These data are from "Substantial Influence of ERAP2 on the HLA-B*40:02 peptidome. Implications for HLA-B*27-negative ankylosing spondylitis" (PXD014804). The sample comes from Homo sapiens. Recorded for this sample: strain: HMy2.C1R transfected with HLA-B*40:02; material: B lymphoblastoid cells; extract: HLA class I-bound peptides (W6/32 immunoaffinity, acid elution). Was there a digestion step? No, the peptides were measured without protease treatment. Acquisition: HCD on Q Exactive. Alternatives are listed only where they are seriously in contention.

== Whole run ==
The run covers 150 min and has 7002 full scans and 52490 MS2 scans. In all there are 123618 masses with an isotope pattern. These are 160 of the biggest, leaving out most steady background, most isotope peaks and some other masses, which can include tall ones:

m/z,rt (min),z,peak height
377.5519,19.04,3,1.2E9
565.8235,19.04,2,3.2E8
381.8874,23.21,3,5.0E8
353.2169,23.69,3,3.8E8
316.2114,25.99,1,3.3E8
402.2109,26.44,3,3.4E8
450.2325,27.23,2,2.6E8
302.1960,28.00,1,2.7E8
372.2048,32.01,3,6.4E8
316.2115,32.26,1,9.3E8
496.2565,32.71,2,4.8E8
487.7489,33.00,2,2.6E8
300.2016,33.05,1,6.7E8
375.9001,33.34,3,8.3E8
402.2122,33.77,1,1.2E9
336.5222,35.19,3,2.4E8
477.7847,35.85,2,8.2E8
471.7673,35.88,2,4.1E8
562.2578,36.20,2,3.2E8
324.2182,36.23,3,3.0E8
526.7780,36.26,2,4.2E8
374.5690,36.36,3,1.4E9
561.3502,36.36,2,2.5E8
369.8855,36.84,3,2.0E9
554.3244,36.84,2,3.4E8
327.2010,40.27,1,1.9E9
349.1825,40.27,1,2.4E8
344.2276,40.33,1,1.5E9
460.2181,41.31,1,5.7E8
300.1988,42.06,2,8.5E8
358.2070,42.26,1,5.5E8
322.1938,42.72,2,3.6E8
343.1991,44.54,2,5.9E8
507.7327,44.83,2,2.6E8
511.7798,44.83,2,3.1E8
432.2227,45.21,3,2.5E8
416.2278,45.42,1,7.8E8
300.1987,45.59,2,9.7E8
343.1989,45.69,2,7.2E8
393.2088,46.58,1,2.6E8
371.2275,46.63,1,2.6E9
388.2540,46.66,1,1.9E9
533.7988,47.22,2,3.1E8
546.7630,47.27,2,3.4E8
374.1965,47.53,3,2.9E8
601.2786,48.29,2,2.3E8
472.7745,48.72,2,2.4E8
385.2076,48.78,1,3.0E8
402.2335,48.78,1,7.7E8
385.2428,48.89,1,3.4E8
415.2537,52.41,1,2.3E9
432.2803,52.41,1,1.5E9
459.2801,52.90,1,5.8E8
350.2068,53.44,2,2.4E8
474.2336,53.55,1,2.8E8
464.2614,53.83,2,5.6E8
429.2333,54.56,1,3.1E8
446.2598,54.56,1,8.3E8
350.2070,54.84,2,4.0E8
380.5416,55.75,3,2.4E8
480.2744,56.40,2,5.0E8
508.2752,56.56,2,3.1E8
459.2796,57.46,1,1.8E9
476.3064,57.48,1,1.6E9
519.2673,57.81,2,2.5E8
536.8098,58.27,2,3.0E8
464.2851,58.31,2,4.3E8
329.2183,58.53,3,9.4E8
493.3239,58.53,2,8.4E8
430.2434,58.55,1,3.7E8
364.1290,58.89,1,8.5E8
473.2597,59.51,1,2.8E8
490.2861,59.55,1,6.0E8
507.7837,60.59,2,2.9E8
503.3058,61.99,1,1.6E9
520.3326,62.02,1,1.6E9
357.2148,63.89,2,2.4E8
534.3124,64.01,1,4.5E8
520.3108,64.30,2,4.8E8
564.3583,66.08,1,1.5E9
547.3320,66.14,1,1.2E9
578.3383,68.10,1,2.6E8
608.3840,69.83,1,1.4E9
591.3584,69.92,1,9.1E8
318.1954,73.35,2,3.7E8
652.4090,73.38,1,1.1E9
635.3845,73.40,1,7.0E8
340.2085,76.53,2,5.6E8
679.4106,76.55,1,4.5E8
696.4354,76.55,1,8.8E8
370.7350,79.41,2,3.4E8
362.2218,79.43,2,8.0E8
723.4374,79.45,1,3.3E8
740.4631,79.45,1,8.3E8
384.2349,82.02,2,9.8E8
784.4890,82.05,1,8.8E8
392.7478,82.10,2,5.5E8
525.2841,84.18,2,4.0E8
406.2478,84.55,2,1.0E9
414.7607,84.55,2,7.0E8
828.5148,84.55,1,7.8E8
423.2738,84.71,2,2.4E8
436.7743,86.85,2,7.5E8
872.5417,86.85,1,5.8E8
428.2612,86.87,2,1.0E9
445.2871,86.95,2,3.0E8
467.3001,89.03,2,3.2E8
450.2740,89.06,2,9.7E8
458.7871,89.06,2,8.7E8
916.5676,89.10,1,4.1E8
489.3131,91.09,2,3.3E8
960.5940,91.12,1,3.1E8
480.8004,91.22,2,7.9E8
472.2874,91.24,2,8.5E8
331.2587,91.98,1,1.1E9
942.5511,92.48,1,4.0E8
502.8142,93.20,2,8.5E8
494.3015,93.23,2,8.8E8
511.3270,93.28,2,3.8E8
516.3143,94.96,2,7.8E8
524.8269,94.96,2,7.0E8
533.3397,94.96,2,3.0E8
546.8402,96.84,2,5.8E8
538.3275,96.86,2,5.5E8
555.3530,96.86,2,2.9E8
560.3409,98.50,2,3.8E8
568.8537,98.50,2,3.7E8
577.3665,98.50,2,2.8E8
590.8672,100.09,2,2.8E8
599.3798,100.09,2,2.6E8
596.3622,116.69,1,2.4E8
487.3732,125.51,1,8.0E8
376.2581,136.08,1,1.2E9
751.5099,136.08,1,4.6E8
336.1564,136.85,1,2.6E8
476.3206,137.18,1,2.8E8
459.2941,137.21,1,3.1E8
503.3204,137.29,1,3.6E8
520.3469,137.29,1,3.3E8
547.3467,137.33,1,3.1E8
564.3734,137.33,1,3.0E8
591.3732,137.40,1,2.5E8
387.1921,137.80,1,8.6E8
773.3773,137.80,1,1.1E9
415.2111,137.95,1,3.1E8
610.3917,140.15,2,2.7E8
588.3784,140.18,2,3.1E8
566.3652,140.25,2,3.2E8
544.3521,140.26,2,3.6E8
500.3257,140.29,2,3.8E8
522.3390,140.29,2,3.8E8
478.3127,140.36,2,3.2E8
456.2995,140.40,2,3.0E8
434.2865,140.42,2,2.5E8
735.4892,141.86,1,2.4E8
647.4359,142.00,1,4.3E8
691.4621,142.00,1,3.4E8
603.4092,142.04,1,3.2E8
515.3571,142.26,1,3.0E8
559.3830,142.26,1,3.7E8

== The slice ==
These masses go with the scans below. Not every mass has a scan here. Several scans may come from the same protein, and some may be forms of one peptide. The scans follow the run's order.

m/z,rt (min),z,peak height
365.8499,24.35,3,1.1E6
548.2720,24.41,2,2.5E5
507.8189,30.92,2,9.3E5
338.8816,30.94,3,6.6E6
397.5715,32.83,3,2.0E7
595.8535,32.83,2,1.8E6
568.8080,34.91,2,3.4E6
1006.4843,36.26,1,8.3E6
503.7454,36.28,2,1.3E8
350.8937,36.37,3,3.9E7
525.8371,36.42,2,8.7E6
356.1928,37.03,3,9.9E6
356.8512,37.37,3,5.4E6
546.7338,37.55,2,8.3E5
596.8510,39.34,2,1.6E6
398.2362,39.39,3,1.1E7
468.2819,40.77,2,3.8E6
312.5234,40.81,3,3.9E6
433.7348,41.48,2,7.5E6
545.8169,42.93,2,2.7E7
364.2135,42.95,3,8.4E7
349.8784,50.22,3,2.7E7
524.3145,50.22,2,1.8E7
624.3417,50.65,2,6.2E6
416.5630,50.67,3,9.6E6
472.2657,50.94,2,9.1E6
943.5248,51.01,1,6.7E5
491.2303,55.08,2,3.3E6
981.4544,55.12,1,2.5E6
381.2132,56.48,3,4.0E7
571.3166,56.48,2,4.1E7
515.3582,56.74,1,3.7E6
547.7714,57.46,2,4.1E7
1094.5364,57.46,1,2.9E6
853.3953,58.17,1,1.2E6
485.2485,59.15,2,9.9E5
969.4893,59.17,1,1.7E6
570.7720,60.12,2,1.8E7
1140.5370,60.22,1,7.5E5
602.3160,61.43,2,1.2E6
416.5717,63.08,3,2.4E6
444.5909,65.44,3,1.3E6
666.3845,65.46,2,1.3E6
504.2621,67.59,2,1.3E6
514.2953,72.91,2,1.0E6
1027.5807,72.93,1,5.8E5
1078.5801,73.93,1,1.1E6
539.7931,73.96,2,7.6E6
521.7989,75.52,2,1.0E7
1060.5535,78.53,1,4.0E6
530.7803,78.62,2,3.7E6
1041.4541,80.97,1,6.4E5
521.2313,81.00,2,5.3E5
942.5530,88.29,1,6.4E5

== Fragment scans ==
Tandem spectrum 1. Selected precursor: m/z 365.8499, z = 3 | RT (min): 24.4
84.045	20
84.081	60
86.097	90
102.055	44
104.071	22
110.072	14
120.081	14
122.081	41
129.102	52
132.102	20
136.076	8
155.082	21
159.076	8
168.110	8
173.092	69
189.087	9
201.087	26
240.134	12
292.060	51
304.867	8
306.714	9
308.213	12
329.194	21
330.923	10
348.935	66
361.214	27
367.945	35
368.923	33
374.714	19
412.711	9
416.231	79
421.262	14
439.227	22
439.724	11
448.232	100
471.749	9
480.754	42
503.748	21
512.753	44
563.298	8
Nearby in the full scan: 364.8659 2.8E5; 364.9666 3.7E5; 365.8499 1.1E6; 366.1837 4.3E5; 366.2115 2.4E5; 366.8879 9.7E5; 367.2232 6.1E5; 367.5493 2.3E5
Annotation: y_6++ (412.711), y_7++ +A (448.232), y_8++ +E (512.753), b_2 +AE (201.087), y_3-CH4SO (329.194), y_7-CH4SO++ (416.231), y_7-NH3++ (439.724), y_8-CH4SO++ (480.754), y_8-H2O++ (503.748), a_2 (173.092), imm(E-H2O) (84.045), imm(E) (102.055), imm(F) (120.081)
Plausible peptides:
1) AEAQRFARM[Oxidation] 90%

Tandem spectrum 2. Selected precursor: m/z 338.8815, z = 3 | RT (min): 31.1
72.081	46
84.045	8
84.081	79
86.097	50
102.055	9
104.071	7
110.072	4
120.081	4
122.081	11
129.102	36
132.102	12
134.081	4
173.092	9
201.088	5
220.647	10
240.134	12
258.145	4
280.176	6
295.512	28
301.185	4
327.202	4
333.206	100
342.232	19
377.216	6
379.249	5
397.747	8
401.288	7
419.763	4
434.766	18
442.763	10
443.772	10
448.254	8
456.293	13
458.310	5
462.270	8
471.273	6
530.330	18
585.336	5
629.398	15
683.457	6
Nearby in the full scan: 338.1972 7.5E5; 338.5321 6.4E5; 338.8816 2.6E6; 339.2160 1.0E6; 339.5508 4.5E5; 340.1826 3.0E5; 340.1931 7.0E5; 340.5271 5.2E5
Annotation: y_1 +L (132.102), y_3 +RI (401.288), y_4 +E (530.330), y_5 +V (629.398), y_6++ +K (379.249), y_7++ +E (443.772), b_2 +KE (258.145), y_7-H2O++ (434.766), b_2-H2O (240.134), b_6-NH3++ (377.216), precursor-NH3+++ (333.206), imm(V) (72.081), imm(E-H2O) (84.045), imm(K-NH3) (84.081), imm(L/I) (86.097), imm(E) (102.055)
Plausible peptides:
1) KEKVERIL 99%

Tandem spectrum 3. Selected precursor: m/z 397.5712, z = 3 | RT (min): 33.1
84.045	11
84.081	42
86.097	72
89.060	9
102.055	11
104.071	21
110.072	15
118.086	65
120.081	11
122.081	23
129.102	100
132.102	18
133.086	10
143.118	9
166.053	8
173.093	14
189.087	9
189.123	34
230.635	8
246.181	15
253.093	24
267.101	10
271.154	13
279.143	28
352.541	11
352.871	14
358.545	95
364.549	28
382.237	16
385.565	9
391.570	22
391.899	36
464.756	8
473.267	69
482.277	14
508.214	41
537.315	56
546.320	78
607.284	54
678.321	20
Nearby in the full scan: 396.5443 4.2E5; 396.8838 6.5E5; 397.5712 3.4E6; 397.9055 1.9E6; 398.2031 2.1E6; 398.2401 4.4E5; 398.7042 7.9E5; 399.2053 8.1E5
Annotation: y_1 +V (118.086), y_2 +K (246.181), b_4++ (279.143), b_7++ +FLK (473.267), b_8++ +K (537.315), b_7-NH3++ (464.756), precursor-H2O+++ (391.570), precursor-NH3+++ (391.899), imm(E-H2O) (84.045), imm(K-NH3) (84.081), imm(L/I) (86.097), imm(E) (102.055), imm(F) (120.081)
Plausible peptides:
1) RERDFLKKV 90%

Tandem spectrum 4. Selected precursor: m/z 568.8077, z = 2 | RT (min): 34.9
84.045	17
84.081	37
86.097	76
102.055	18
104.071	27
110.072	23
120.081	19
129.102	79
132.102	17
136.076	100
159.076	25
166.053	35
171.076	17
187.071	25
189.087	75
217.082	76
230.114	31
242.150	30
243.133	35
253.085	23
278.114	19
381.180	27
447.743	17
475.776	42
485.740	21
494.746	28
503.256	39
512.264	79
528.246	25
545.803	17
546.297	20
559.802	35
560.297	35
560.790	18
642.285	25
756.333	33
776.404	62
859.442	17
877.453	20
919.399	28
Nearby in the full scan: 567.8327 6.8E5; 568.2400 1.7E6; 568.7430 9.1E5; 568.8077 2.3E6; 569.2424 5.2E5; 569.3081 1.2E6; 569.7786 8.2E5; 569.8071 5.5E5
Annotation: y_1 +I (132.102), y_8++ (475.776), b_2 +GE (187.071), b_7 (776.404), b_8 +T (877.453), b_9++ +Q (503.256), y_2-H2O (242.150), y_2-NH3 (243.133), b_8-H2O (859.442), b_9-NH3++ (494.746), a_2 (159.076), precursor-H2O++ (559.802), precursor-NH3++ (560.297), imm(E-H2O) (84.045), imm(K-NH3) (84.081), imm(L/I) (86.097), imm(E) (102.055), imm(F) (120.081)
Plausible peptides:
1) GEFRTGKTQI 75%
2) GEFRTGKTQL 15%
I/L variants: identical fragment masses.
Further peaks fit a co-eluting peptide: SEYNNFKSM[Oxidation] [z=2] - y_1 (166.053), b_2 (217.082), y_2 (253.085), y_3 (381.180), y_4 (528.246), y_6 (756.333), y_7 (919.399)

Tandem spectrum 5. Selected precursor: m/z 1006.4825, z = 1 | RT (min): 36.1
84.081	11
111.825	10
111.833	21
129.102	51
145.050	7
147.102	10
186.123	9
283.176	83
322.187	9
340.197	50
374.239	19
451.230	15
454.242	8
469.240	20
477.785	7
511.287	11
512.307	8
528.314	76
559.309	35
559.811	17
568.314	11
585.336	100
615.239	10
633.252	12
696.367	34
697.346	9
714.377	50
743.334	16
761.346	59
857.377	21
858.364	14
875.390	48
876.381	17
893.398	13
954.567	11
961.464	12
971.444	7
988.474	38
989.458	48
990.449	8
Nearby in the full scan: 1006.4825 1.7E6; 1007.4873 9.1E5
Annotation: y_3 +KNL (374.239), y_5 +PG (528.314), y_6 +G (585.336), y_7 +E (714.377), b_6 (633.252), b_7 +K (761.346), b_8 +N (875.390), y_5-NH3 (511.287), y_6-NH3 (568.314), y_7-H2O (696.367), y_7-NH3 (697.346), b_6-H2O (615.239), b_7-H2O (743.334), b_8-H2O (857.377), b_8-NH3 (858.364), precursor-H2O (988.474), precursor-NH3 (989.458), internal GK (186.123), internal PGK (283.176), internal GPGK (340.197), imm(K-NH3) (84.081)
Plausible peptides:
1) YEEGPGKNL 99%

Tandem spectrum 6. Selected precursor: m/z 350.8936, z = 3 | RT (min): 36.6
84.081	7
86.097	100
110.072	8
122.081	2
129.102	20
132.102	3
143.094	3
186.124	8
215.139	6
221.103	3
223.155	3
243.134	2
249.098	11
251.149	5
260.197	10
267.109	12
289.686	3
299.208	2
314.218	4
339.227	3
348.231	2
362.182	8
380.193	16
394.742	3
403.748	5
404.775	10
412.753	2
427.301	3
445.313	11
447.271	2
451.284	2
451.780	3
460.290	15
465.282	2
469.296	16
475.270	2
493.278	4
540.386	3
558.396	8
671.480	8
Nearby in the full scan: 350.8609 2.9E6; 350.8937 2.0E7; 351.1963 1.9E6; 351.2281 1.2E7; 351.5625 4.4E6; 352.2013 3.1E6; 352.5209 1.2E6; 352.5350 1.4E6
Annotation: y_1 +L (132.102), y_2 +K (260.197), y_4 +GK (445.313), y_5 +I (558.396), y_6 +L (671.480), y_7++ +H (404.775), y_8++ +E (469.296), b_2 +IE (243.134), b_3 +H (380.193), b_4 +L (493.278), b_8++ (460.290), y_4-H2O (427.301), b_3-H2O (362.182), b_4-H2O (475.270), b_8-H2O++ (451.284), b_8-NH3++ (451.780), a_2 (215.139), a_4 (465.282), internal GK (186.124), internal HL-CO (223.155), internal EH-H2O (249.098), internal HL (251.149), internal EH (267.109), internal IGK (299.208), internal GKK (314.218), imm(K-NH3) (84.081), imm(L/I) (86.097), imm(H) (110.072)
Plausible peptides:
1) IEHLIGKKL 99%

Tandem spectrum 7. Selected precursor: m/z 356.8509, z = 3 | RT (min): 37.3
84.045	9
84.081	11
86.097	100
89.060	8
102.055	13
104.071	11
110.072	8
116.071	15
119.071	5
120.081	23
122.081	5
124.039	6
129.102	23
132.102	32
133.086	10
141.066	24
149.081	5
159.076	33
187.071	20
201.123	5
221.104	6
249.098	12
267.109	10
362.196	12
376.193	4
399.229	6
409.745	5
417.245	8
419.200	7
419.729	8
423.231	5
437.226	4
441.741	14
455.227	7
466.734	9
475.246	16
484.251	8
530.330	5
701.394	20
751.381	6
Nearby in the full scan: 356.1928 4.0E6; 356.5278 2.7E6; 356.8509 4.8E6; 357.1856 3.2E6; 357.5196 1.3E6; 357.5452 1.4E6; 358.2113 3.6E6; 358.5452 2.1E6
Annotation: y_1 +L (132.102), y_7++ (441.741), b_2 +GE (187.071), y_7-CH4SO++ (409.745), a_2 (159.076), imm(E-H2O) (84.045), imm(K-NH3) (84.081), imm(L/I) (86.097), imm(E) (102.055), imm(F) (120.081)
Plausible peptides:
1) GEAKKM[Oxidation]EFL 85%

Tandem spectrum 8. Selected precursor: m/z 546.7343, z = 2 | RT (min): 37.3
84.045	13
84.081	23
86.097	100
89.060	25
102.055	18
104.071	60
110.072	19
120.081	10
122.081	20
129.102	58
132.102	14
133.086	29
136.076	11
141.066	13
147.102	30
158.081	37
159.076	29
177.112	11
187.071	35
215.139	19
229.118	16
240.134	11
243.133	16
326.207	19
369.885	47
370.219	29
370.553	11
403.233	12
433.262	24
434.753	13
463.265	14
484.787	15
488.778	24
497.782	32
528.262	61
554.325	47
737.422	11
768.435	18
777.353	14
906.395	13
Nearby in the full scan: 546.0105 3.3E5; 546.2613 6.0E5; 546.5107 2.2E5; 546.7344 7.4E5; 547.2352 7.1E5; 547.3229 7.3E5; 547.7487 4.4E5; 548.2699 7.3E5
Annotation: y_8 (777.353), y_9 +E (906.395), b_2 +GE (187.071), a_2 (159.076), imm(E-H2O) (84.045), imm(E) (102.055), imm(H) (110.072), imm(F) (120.081)
Plausible peptides:
1) GEEGSFSHGSV 60%

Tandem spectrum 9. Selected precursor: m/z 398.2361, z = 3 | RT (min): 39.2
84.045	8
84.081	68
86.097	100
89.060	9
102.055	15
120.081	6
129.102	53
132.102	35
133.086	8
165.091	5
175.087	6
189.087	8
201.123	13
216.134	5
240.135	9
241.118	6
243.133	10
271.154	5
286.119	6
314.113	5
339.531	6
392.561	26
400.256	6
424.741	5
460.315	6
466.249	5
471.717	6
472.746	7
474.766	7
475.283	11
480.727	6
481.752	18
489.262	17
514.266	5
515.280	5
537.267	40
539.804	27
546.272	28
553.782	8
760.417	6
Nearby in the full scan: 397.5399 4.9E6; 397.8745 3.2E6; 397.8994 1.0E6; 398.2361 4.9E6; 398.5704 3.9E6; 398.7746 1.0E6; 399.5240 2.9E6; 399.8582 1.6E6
Annotation: y_1 +L (132.102), y_4 +SKI (460.315), b_8++ (474.766), b_2-H2O (240.135), b_2-NH3 (241.118), b_8-NH3++ (466.249), precursor-NH3+++ (392.561), internal ASKI (400.256), imm(E-H2O) (84.045), imm(K-NH3) (84.081), imm(L/I) (86.097), imm(E) (102.055), imm(F) (120.081)
Plausible peptides:
1) KEFEKASKIL 90%

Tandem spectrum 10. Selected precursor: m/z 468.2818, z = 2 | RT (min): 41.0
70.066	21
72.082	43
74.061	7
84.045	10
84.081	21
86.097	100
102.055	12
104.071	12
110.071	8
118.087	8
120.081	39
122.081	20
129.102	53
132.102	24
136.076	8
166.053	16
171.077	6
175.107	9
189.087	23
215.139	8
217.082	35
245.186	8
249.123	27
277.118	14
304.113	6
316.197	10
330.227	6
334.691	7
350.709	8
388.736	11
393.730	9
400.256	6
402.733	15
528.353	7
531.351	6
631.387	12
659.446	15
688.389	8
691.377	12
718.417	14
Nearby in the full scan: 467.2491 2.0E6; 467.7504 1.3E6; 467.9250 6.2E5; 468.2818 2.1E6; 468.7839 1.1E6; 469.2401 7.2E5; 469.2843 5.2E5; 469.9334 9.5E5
Annotation: y_1 +L (132.102), y_2 +I (245.186), y_5 +ASK (531.351), y_6 +K (659.446), y_6++ (330.227), b_2 +FE (277.118), b_6 (691.377), b_7++ +I (402.733), b_7-H2O++ (393.730), a_2 (249.123), internal ASKI (400.256), imm(E-H2O) (84.045), imm(K-NH3) (84.081), imm(L/I) (86.097), imm(E) (102.055), imm(F) (120.081)
Plausible peptides:
1) FEKASKIL 98%

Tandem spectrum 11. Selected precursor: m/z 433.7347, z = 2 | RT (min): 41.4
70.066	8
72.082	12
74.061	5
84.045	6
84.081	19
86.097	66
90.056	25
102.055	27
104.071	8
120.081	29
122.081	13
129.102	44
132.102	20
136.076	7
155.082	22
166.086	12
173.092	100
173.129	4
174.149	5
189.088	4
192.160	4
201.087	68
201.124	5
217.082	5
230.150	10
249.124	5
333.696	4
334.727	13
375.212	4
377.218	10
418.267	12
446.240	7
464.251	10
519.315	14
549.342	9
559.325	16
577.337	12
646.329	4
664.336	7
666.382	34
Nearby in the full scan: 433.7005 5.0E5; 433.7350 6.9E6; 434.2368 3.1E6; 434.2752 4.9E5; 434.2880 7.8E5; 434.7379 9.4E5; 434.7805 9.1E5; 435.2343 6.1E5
Annotation: y_1 +A (90.056), y_4 +KSI (418.267), y_5 +T (519.315), y_6 +F (666.382), y_6++ (333.696), b_2 +AE (201.087), b_6 (664.336), y_4-NH3++ (201.124), b_6-H2O (646.329), a_2 (173.092), internal TK (230.150), internal FT (249.124), internal FTK (377.218), internal FTKS (464.251), imm(T) (74.061), imm(E-H2O) (84.045), imm(K-NH3) (84.081), imm(L/I) (86.097), imm(E) (102.055), imm(F) (120.081)
Plausible peptides:
1) AEFTKSIA 99%

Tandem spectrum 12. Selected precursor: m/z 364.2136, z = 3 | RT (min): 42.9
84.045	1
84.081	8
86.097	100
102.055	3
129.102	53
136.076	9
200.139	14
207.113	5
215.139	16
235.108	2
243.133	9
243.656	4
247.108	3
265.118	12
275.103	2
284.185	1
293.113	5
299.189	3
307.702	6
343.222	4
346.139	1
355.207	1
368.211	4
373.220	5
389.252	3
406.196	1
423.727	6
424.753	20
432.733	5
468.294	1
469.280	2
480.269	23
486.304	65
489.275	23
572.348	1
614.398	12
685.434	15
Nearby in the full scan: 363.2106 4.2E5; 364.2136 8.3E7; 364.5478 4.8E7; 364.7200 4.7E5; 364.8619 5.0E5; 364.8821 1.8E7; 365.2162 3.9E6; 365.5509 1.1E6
Annotation: y_3 +TRL (389.252), y_4 +P (486.304), y_4++ (243.656), y_5 +K (614.398), y_5++ (307.702), y_6 +A (685.434), y_6++ (343.222), y_7++ +Y (424.753), y_8++ +E (489.275), b_2 +IE (243.133), b_3 +Y (406.196), b_8++ (480.269), y_4-H2O (468.294), y_4-NH3 (469.280), y_5-NH3++ (299.189), a_2 (215.139), internal AK (200.139), internal YA-CO (207.113), internal YA (235.108), internal EY-CO (265.118), internal EY-H2O (275.103), internal EY (293.113), internal PTR (355.207), imm(E-H2O) (84.045), imm(K-NH3) (84.081), imm(L/I) (86.097), imm(E) (102.055), imm(Y) (136.076)
Plausible peptides:
1) IEYAKPTRL 99%

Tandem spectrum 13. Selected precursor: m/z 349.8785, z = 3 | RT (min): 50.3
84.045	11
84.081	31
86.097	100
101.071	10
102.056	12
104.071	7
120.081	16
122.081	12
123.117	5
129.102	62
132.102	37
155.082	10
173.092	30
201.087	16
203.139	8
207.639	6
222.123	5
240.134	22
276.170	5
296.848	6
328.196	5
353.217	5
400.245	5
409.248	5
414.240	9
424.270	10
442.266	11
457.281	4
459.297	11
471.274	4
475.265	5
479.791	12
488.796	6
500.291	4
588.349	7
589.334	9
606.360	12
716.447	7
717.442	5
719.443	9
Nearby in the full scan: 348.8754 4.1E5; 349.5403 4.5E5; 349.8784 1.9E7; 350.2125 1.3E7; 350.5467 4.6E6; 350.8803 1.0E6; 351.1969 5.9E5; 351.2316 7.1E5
Annotation: y_1 +L (132.102), y_2 +A (203.139), y_4 +KQ (459.297), y_5 +F (606.360), y_6 +L (719.443), y_7++ +K (424.270), y_8++ +E (488.796), b_2 +AE (201.087), b_4 +KL (442.266), b_5 +F (589.334), y_8-H2O++ (479.791), b_7-H2O++ (414.240), a_2 (173.092), internal FK (276.170), internal KQA (328.196), internal FKQA (475.265), imm(E-H2O) (84.045), imm(K-NH3) (84.081), imm(L/I) (86.097), imm(Q) (101.071), imm(E) (102.056), imm(F) (120.081)
Plausible peptides:
1) AEKLFKQAL 99%

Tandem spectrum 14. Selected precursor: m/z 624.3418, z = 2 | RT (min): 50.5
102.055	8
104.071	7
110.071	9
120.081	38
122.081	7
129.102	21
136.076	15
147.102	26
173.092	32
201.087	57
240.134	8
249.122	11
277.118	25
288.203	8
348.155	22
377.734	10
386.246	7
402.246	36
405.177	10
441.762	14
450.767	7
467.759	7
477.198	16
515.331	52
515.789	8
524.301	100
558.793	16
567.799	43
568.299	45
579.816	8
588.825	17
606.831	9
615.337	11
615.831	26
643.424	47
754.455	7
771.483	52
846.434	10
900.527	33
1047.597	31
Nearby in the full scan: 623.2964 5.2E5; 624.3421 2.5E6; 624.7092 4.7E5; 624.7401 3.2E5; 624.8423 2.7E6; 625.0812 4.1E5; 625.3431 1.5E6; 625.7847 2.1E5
Annotation: y_2 +RL (288.203), y_3 +N (402.246), y_4 +I (515.331), y_5 +K (643.424), y_6 +Q (771.483), y_6++ (386.246), y_7 +E (900.527), y_7++ (450.767), y_8 +F (1047.597), y_8++ (524.301), y_9++ +E (588.825), b_2 +AE (201.087), b_3 +F (348.155), b_4 +E (477.198), b_7 +QKI (846.434), b_9++ +NR (558.793), y_6-NH3 (754.455), y_6-NH3++ (377.734), y_7-H2O++ (441.762), y_8-NH3++ (515.789), y_9-H2O++ (579.816), a_2 (173.092), precursor-H2O++ (615.337), precursor-NH3++ (615.831), internal EF-CO (249.122), internal EF (277.118), internal FEQ (405.177), imm(E) (102.055), imm(F) (120.081)
Plausible peptides:
1) AEFEQKINRL 99%

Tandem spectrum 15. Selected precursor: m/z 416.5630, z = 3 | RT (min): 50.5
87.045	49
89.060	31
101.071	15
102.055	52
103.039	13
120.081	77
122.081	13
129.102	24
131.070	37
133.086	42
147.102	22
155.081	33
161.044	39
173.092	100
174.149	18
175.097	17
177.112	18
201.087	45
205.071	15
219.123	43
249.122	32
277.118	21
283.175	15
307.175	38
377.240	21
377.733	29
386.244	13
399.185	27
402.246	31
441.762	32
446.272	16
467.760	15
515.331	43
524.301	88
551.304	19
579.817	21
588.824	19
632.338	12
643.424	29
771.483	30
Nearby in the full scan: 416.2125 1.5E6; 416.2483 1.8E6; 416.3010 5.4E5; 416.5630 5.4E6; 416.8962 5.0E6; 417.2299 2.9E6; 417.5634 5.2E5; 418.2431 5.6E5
Same neutral mass as scan 14, in a different charge state and at about the same time. Recurring here: scan 14's b_2, y_3, y_4, y_5, y_6, y_6++, y_8++ and y_9++.
Annotation: y_3 +NRL (402.246), y_4 +I (515.331), y_5 +K (643.424), y_6 +Q (771.483), y_6++ (386.244), y_8++ +FE (524.301), y_9++ +E (588.824), b_2 +AE (201.087), y_6-NH3++ (377.733), y_7-H2O++ (441.762), y_9-H2O++ (579.817), a_2 (173.092), internal EF-CO (249.122), internal EF (277.118), imm(Q) (101.071), imm(E) (102.055), imm(F) (120.081)
Plausible peptides:
1) AEFEQKINRL 99%

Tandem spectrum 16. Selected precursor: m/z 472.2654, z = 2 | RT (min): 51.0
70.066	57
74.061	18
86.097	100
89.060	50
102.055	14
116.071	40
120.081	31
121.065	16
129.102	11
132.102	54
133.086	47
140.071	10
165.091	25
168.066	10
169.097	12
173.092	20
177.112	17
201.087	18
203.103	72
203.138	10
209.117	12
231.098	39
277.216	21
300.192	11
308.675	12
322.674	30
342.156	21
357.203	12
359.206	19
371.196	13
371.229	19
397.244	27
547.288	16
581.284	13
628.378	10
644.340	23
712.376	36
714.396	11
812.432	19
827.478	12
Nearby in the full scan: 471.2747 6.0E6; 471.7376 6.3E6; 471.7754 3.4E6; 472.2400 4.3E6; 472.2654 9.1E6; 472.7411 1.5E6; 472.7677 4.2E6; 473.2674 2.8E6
Annotation: y_1 +L (132.102), y_2 +A (203.138), y_3 +P (300.192), y_4 +P (397.244), b_5 (547.288), b_6 +P (644.340), b_6++ (322.674), b_7++ +P (371.196), b_8 +A (812.432), imm(P) (70.066), imm(L/I) (86.097), imm(E) (102.055), imm(F) (120.081)
Plausible peptides:
1) FEKAAPPAL 95%

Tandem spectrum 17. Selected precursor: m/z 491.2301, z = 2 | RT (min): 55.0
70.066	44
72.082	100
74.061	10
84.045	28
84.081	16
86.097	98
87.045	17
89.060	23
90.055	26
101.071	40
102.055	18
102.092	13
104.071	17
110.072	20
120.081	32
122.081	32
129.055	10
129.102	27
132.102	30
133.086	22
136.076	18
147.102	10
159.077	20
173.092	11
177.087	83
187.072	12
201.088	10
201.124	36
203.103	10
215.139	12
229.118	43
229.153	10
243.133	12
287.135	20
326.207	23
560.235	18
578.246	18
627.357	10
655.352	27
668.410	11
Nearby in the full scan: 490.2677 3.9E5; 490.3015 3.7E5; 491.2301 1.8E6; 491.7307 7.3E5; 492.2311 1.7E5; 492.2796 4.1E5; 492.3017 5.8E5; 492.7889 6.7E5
Annotation: y_1 +A (90.055), y_2 +S (177.087), b_2 +VE (229.118), b_5 +FDS (578.246), y_2-H2O (159.077), y_3-H2O (287.135), b_5-H2O (560.235), a_2 (201.124), imm(V) (72.082), imm(E-H2O) (84.045), imm(Q) (101.071), imm(E) (102.055), imm(F) (120.081)
Plausible peptides:
1) VEFDSVQSA 98%

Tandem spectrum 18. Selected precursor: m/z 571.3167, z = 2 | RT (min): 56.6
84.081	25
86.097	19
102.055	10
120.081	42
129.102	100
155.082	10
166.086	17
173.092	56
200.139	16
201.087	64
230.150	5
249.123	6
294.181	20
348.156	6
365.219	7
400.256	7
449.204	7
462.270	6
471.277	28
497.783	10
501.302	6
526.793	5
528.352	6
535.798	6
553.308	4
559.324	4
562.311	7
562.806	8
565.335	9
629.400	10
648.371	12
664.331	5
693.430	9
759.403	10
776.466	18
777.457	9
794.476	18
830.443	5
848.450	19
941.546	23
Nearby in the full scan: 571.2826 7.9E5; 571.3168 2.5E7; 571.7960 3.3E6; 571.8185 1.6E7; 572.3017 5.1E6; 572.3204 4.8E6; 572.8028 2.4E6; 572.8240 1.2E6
Compared with scan 11, this peptide measures about 275.16 Da heavier. Recurring here: scan 11's b_2 and b_6. Shifted by that mass, divided by the ion's charge: scan 11's y_1 to 365.219 (y_3 here), y_4 to 693.430 (y_6 here), y_5 to 794.476 (y_7 here), y_6 to 941.546 (y_8 here), y_6++ to 471.277 (y_8++ here).
Annotation: y_1 +F (166.086), y_2 +K (294.181), y_3 +A (365.219), y_5 +SI (565.335), y_6 +K (693.430), y_7 +T (794.476), y_8 +F (941.546), y_8++ (471.277), y_9++ +E (535.798), b_2 +AE (201.087), b_3 +F (348.156), b_4 +T (449.204), b_6 +KS (664.331), b_8 +IA (848.450), y_7-H2O (776.466), y_7-NH3 (777.457), y_8-H2O++ (462.270), y_9-H2O++ (526.793), b_7-H2O (759.403), b_8-H2O (830.443), a_2 (173.092), precursor-H2O++ (562.311), precursor-NH3++ (562.806), internal AK (200.139), internal TK (230.150), internal FT (249.123), internal KSIA (400.256), imm(K-NH3) (84.081), imm(L/I) (86.097), imm(E) (102.055), imm(F) (120.081)
Plausible peptides:
1) AEFTKSIAKF 99%

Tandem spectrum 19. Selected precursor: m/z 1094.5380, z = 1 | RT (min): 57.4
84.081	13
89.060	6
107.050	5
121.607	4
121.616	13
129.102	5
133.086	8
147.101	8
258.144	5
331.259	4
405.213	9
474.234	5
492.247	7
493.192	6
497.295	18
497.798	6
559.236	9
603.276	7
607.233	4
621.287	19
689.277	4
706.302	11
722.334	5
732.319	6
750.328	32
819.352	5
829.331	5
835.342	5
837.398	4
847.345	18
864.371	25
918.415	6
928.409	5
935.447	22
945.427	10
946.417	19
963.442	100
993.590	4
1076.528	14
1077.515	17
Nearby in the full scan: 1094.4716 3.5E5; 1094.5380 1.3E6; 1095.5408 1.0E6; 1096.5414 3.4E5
Annotation: y_7 (837.398), b_2 +KE (258.144), b_3 +F (405.213), b_4 +S (492.247), b_5 +E (621.287), b_6 +E (750.328), b_7 +N (864.371), b_8 +V (963.442), b_4-H2O (474.234), b_5-H2O (603.276), b_6-H2O (732.319), b_7-NH3 (847.345), b_8-H2O (945.427), b_8-NH3 (946.417), a_6 (722.334), a_8 (935.447), precursor-H2O (1076.528), precursor-NH3 (1077.515), internal EFSE (493.192), imm(K-NH3) (84.081)
Plausible peptides:
1) KEFSEENVL 99%

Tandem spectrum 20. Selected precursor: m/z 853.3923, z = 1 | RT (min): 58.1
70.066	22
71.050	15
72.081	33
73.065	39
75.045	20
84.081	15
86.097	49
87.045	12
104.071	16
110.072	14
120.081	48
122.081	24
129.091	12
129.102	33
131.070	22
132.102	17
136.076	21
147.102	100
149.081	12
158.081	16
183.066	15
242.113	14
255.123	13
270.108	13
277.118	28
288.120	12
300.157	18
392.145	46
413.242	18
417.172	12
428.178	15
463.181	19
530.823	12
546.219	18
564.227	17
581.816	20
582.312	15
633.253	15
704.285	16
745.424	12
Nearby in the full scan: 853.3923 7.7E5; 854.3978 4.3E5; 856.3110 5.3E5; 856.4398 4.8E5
Annotation: y_1 +L (132.102), b_2 +FE (277.118), b_3 +D (392.145), b_4 +A (463.181), b_5 +T (564.227), b_5-H2O (546.219), b_6-H2O (633.253), b_7-H2O (704.285), internal DAT-H2O (270.108), internal DAT (288.120), imm(L/I) (86.097), imm(F) (120.081)
Plausible peptides:
1) FEDATSAL 99%

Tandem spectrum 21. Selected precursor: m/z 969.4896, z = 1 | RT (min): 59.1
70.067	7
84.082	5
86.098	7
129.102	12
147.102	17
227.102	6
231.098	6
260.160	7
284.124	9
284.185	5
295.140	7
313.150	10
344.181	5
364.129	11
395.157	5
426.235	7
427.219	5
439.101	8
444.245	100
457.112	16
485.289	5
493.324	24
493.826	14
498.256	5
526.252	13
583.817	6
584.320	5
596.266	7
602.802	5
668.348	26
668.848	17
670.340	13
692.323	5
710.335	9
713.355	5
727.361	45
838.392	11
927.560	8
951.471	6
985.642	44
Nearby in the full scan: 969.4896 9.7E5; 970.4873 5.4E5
Annotation: y_2 +QL (260.160), y_4 +PS (444.245), y_6 +PE (670.340), y_7 +G (727.361), b_5 (526.252), b_7 +PS (710.335), b_8 +Q (838.392), y_4-H2O (426.235), y_4-NH3 (427.219), b_7-H2O (692.323), a_5 (498.256), precursor-H2O (951.471), internal PE (227.102), internal EGP (284.124), internal PSQ-H2O (295.140), internal PSQ (313.150), imm(P) (70.067), imm(L/I) (86.098)
Plausible peptides:
1) LEGPEPSQL 99%

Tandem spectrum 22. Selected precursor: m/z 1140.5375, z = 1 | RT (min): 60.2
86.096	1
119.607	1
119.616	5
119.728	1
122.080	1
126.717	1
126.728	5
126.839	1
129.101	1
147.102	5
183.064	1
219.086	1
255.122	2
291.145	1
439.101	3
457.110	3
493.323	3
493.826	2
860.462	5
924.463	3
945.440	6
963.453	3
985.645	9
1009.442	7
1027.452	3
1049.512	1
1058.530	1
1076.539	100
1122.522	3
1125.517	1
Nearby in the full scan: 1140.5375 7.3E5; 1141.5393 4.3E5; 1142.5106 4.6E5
Annotation: y_7 (924.463), b_8 (1009.442), y_7-CH4SO (860.462), b_8-CH4SO (945.440), precursor-CH4SO (1076.539), precursor-H2O (1122.522), imm(L/I) (86.096)
Plausible peptides:
1) SEM[Oxidation]RFVQDL 90%

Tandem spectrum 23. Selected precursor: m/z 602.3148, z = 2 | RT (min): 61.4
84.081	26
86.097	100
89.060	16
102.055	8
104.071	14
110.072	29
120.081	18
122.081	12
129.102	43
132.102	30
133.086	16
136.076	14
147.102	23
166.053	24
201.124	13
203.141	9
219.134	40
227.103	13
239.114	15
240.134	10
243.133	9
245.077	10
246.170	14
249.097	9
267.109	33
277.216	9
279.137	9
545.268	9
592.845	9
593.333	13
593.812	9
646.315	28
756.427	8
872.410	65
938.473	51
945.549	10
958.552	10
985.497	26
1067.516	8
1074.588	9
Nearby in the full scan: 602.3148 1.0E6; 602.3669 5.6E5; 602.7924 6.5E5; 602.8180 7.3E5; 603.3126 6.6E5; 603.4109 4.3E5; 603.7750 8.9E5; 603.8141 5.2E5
Annotation: y_1 +L (132.102), y_2 +S (219.134), b_5 (545.268), b_6 +T (646.315), b_8 +PE (872.410), b_9 +I (985.497), y_2-H2O (201.124), imm(L/I) (86.097), imm(E) (102.055)
Plausible peptides:
1) REATSTPEISL 99%

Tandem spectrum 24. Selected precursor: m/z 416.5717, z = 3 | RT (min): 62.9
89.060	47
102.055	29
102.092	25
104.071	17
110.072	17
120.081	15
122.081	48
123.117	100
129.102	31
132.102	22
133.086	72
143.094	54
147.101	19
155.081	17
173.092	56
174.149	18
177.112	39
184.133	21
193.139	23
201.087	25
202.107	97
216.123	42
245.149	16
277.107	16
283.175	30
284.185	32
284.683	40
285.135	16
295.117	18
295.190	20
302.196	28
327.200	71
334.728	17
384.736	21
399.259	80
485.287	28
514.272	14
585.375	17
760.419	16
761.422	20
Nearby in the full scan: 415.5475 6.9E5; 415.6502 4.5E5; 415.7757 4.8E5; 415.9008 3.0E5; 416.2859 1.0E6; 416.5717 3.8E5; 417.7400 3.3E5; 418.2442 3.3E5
Annotation: y_1 +L (132.102), b_2 +AE (201.087), b_9-H2O++ (514.272), a_2 (173.092), imm(E) (102.055), imm(F) (120.081)
Plausible peptides:
1) AEAEKLFKQAL 60%

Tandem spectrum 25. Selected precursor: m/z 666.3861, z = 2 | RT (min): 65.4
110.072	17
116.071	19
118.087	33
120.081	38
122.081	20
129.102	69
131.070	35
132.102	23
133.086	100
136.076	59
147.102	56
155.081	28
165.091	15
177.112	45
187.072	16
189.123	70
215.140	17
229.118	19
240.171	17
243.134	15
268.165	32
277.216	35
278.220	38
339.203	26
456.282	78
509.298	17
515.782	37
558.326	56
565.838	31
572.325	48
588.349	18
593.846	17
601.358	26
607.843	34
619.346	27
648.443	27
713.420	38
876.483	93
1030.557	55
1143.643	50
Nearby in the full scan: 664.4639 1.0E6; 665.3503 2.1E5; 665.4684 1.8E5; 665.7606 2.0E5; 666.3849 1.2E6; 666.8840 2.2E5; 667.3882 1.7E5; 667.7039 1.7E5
Annotation: y_1 +V (118.087), y_2 +A (189.123), y_5 +PGI (456.282), y_6 +Y (619.346), b_6 (713.420), b_7 +Y (876.483), b_9 +PG (1030.557), b_9++ (515.782), b_10 +I (1143.643), b_10++ (572.325), b_11++ +A (607.843), internal PG (155.081), internal DI (229.118), internal PGI (268.165), internal PGIA (339.203), imm(Y) (136.076)
Plausible peptides:
1) KEKDIVYPGIAV 90%

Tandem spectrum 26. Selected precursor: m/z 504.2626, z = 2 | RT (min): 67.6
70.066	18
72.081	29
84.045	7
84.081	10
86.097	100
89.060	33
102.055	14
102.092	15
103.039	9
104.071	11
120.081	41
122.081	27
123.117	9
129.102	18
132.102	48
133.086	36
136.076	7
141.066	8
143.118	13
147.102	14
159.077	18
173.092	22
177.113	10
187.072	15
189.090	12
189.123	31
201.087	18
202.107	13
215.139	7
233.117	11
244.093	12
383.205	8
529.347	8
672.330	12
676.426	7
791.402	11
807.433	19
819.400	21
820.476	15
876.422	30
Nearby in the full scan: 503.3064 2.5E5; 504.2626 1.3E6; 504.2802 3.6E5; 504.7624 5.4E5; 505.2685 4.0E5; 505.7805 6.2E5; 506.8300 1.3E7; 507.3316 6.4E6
Annotation: y_1 +L (132.102), y_2 +G (189.123), y_7 (807.433), b_2 +AE (201.087), b_6 (672.330), b_7 +F (819.400), b_8 +G (876.422), a_2 (173.092), a_7 (791.402), imm(V) (72.081), imm(E-H2O) (84.045), imm(L/I) (86.097), imm(E) (102.055), imm(F) (120.081)
Plausible peptides:
1) AEERVSFGL 99%

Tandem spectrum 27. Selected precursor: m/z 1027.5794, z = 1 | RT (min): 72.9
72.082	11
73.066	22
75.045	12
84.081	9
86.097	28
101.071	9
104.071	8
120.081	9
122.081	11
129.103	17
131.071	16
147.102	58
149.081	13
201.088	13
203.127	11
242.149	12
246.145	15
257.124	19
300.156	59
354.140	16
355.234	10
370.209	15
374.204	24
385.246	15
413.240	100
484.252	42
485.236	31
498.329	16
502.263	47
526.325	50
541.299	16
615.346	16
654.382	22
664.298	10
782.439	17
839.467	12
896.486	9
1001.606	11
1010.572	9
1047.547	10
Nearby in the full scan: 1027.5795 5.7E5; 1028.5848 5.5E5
Annotation: y_3 +GGL (246.145), y_4 +Q (374.204), y_5 +Q (502.263), y_6 +I (615.346), b_2 +AE (201.088), b_3 +V (300.156), b_4 +L (413.240), b_5 +I (526.325), b_6 +Q (654.382), b_7 +Q (782.439), b_8 +G (839.467), b_9 +G (896.486), y_5-NH3 (485.236), a_4 (385.246), a_5 (498.329), internal IQ (242.149), internal QQ (257.124), internal LIQ (355.234), internal IQQ (370.209), imm(V) (72.082), imm(L/I) (86.097), imm(Q) (101.071)
Plausible peptides:
1) AEVLIQQGGL 99%

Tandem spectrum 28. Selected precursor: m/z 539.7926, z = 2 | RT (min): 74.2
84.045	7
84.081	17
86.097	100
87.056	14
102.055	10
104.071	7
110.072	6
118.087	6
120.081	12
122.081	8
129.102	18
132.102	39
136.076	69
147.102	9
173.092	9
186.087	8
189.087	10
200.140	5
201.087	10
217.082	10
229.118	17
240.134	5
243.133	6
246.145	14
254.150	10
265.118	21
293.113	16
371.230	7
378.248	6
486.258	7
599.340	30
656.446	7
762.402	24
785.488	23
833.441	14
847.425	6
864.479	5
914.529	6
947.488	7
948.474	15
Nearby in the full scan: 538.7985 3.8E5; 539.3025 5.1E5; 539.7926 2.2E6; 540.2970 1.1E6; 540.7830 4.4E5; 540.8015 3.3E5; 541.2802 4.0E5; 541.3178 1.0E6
Annotation: y_1 +L (132.102), y_2 +N (246.145), b_3 +KEI (371.230), b_4 +D (486.258), b_5 +I (599.340), b_6 +Y (762.402), b_7 +A (833.441), b_8 +N (947.488), y_2-NH3 (229.118), b_2-H2O (240.134), internal AN (186.087), internal EI (243.133), imm(E-H2O) (84.045), imm(K-NH3) (84.081), imm(L/I) (86.097), imm(N) (87.056), imm(E) (102.055), imm(Y) (136.076)
Plausible peptides:
1) KEIDIYANL 99%

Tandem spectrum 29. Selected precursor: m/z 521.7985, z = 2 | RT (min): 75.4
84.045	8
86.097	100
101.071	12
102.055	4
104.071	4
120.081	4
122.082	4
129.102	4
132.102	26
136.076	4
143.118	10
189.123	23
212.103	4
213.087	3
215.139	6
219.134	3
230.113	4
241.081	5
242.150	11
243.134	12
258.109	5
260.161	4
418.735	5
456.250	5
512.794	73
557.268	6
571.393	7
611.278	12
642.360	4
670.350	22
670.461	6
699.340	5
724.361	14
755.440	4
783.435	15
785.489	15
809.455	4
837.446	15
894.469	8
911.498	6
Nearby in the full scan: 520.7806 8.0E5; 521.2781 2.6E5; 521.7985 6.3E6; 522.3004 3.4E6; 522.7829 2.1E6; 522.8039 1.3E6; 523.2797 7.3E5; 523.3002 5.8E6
Annotation: y_1 +L (132.102), y_2 +G (189.123), y_5 +RLI (571.393), y_6 +V (670.461), y_7 +D (785.489), b_2 +QE (258.109), b_8 (911.498), b_8++ (456.250), b_2-NH3 (241.081), b_5-NH3 (611.278), b_6-NH3 (724.361), b_7-NH3 (837.446), b_7-H2O++ (418.735), b_8-NH3 (894.469), a_1 (101.071), a_2 (230.113), precursor-H2O++ (512.794), imm(E-H2O) (84.045), imm(L/I) (86.097), imm(E) (102.055)
Plausible peptides:
1) QEDVRLIGL 85%

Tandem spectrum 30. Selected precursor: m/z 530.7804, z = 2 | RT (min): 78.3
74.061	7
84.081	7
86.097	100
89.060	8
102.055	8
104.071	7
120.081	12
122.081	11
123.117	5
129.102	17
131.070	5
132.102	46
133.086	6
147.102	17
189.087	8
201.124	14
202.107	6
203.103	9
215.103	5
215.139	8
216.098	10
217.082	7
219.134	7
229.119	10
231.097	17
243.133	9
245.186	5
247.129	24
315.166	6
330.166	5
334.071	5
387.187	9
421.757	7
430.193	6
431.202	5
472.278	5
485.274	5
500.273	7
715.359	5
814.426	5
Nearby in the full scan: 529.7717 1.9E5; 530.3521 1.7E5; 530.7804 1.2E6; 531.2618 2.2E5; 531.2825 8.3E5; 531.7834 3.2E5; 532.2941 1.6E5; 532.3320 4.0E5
Annotation: y_1 +L (132.102), y_2 +D (247.129), b_2 +TE (231.097), b_3 +V (330.166), b_4 +G (387.187), b_5 +I (500.273), b_7 +TN (715.359), b_8 +V (814.426), y_2-H2O (229.119), a_1 (74.061), a_2 (203.103), a_5 (472.278), internal VD (215.103), internal IT (215.139), internal TN (216.098), internal TNV (315.166), internal TNVD (430.193), imm(L/I) (86.097), imm(E) (102.055)
Plausible peptides:
1) TEVGITNVDL 99%

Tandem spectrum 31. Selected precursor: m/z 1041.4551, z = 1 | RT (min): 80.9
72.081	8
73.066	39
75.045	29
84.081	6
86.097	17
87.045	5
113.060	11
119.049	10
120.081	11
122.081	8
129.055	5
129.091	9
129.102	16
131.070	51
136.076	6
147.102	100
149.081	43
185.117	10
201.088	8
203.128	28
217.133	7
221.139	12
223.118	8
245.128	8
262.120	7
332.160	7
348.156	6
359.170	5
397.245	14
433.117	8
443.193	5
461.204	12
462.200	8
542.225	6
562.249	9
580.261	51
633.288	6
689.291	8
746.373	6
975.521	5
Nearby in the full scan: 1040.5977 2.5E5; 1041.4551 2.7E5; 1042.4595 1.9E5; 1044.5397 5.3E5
Annotation: y_5 (580.261), b_2 +AE (201.088), b_3 +F (348.156), b_4 +N (462.200), y_5-H2O (562.249), b_5-NH3 (542.225), b_6-NH3 (689.291), imm(F) (120.081)
Plausible peptides:
1) AEFNPFSET 90%

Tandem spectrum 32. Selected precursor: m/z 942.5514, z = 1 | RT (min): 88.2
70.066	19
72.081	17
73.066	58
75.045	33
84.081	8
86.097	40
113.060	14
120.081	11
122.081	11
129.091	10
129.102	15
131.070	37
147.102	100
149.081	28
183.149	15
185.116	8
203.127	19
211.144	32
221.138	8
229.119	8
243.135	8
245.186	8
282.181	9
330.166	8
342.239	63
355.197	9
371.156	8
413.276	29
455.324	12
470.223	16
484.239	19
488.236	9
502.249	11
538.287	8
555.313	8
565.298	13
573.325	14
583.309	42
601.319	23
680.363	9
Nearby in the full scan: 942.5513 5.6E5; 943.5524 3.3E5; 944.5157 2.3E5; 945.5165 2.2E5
Annotation: y_2 +IL (245.186), y_3 +P (342.239), y_4 +L (455.324), b_2 +VE (229.119), b_3 +T (330.166), b_5 +GT (488.236), b_6 +L (601.319), b_5-H2O (470.223), b_6-H2O (583.309), b_7-H2O (680.363), a_6 (573.325), imm(P) (70.066), imm(V) (72.081), imm(L/I) (86.097)
Plausible peptides:
1) VETGTLPIL 99%

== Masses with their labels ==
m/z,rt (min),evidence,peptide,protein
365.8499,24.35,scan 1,AEAQRFARM[Oxidation],DDX47
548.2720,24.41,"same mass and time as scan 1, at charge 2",AEAQRFARM[Oxidation],DDX47
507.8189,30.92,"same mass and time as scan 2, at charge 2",KEKVERIL,CCT2
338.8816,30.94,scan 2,KEKVERIL,CCT2
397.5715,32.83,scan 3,RERDFLKKV,INTS11
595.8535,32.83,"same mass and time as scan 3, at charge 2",RERDFLKKV,INTS11
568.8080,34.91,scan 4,GEFRTGKTQI (I or L uncertain),RAD51 (or a close relative)
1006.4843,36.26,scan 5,YEEGPGKNL,COX7C
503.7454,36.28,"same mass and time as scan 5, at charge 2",YEEGPGKNL,COX7C
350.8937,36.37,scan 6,IEHLIGKKL,DDX47
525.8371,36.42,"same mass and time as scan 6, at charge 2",IEHLIGKKL,DDX47
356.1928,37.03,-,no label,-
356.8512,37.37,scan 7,GEAKKM[Oxidation]EFL,INTS11
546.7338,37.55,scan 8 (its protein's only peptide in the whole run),GEEGSFSHGSV (uncertain),"ADAM10, if the peptide is right (rests on one peptide)"
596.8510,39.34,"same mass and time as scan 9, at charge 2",KEFEKASKIL,TERF2
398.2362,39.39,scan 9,KEFEKASKIL,TERF2
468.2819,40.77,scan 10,FEKASKIL,TERF2
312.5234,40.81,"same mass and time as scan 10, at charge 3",FEKASKIL,TERF2
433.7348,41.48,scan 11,AEFTKSIA,SPCS2
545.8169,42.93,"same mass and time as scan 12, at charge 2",IEYAKPTRL,HNRNPL
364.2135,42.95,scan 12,IEYAKPTRL,HNRNPL
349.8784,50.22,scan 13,AEKLFKQAL,ST7
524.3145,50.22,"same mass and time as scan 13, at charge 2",AEKLFKQAL,ST7
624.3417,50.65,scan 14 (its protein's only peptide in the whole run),AEFEQKINRL,PCM1 (rests on one peptide)
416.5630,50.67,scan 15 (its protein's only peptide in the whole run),AEFEQKINRL,PCM1 (rests on one peptide)
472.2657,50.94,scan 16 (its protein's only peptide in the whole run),FEKAAPPAL,MED25 (rests on one peptide)
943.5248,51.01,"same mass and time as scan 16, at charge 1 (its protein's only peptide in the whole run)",FEKAAPPAL,MED25 (rests on one peptide)
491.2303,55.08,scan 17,VEFDSVQSA,HNRNPL
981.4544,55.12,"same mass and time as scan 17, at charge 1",VEFDSVQSA,HNRNPL
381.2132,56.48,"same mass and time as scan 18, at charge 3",AEFTKSIAKF,SPCS2
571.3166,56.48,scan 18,AEFTKSIAKF,SPCS2
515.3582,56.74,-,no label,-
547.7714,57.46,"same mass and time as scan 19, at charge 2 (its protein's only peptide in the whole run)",KEFSEENVL,RGS10 (rests on one peptide)
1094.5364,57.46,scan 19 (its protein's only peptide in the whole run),KEFSEENVL,RGS10 (rests on one peptide)
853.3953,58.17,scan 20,FEDATSAL,RAD23B
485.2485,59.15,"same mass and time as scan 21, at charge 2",LEGPEPSQL,KPNB1
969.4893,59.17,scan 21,LEGPEPSQL,KPNB1
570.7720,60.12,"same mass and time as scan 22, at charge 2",SEM[Oxidation]RFVQDL,DAPK3
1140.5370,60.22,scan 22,SEM[Oxidation]RFVQDL,DAPK3
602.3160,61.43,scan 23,REATSTPEISL,RNF4
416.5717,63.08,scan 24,AEAEKLFKQAL (uncertain),"ST7, if the peptide is right"
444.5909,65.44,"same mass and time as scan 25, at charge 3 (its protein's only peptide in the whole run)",KEKDIVYPGIAV,TMEM50A (rests on one peptide)
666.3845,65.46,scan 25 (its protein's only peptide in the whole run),KEKDIVYPGIAV,TMEM50A (rests on one peptide)
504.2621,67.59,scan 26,AEERVSFGL,WDFY4
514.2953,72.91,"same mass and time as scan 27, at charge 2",AEVLIQQGGL,ZFAT
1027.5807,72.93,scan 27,AEVLIQQGGL,ZFAT
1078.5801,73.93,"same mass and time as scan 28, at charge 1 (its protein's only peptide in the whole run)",KEIDIYANL,C16orf87 (rests on one peptide)
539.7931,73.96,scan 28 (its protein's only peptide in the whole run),KEIDIYANL,C16orf87 (rests on one peptide)
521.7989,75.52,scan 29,QEDVRLIGL,SNRNP200
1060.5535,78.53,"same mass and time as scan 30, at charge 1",TEVGITNVDL,RPN2
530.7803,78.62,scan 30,TEVGITNVDL,RPN2
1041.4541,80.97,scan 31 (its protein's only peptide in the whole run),AEFNPFSET,SCAMP2 (rests on one peptide)
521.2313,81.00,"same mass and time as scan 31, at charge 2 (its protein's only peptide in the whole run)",AEFNPFSET,SCAMP2 (rests on one peptide)
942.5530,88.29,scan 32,VETGTLPIL,RNF6

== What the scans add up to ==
- Scans 1 and 6: 2 peptides of Probable ATP-dependent RNA helicase DDX47 (DDX47, Q9H0S4). These scans cover residues 378-386 and 404-412 of its 455 residues.
- Scans 3 and 7: 2 peptides of Integrator complex subunit 11 (INTS11, Q5TA45). These scans cover residues 217-225 and 415-423 of its 600 residues.
- Scans 9 and 10: 2 peptides of Telomeric repeat-binding factor 2 (TERF2, Q15554). These scans cover residues 211-220 of its 542 residues.
- Scans 11 and 18: 2 peptides of Signal peptidase complex subunit 2 (SPCS2, Q15005). These scans cover residues 187-196 of its 226 residues.
- Scans 12 and 17: 2 peptides of Heterogeneous nuclear ribonucleoprotein L (HNRNPL, P14866). These scans cover residues 236-244 and 265-273 of its 589 residues.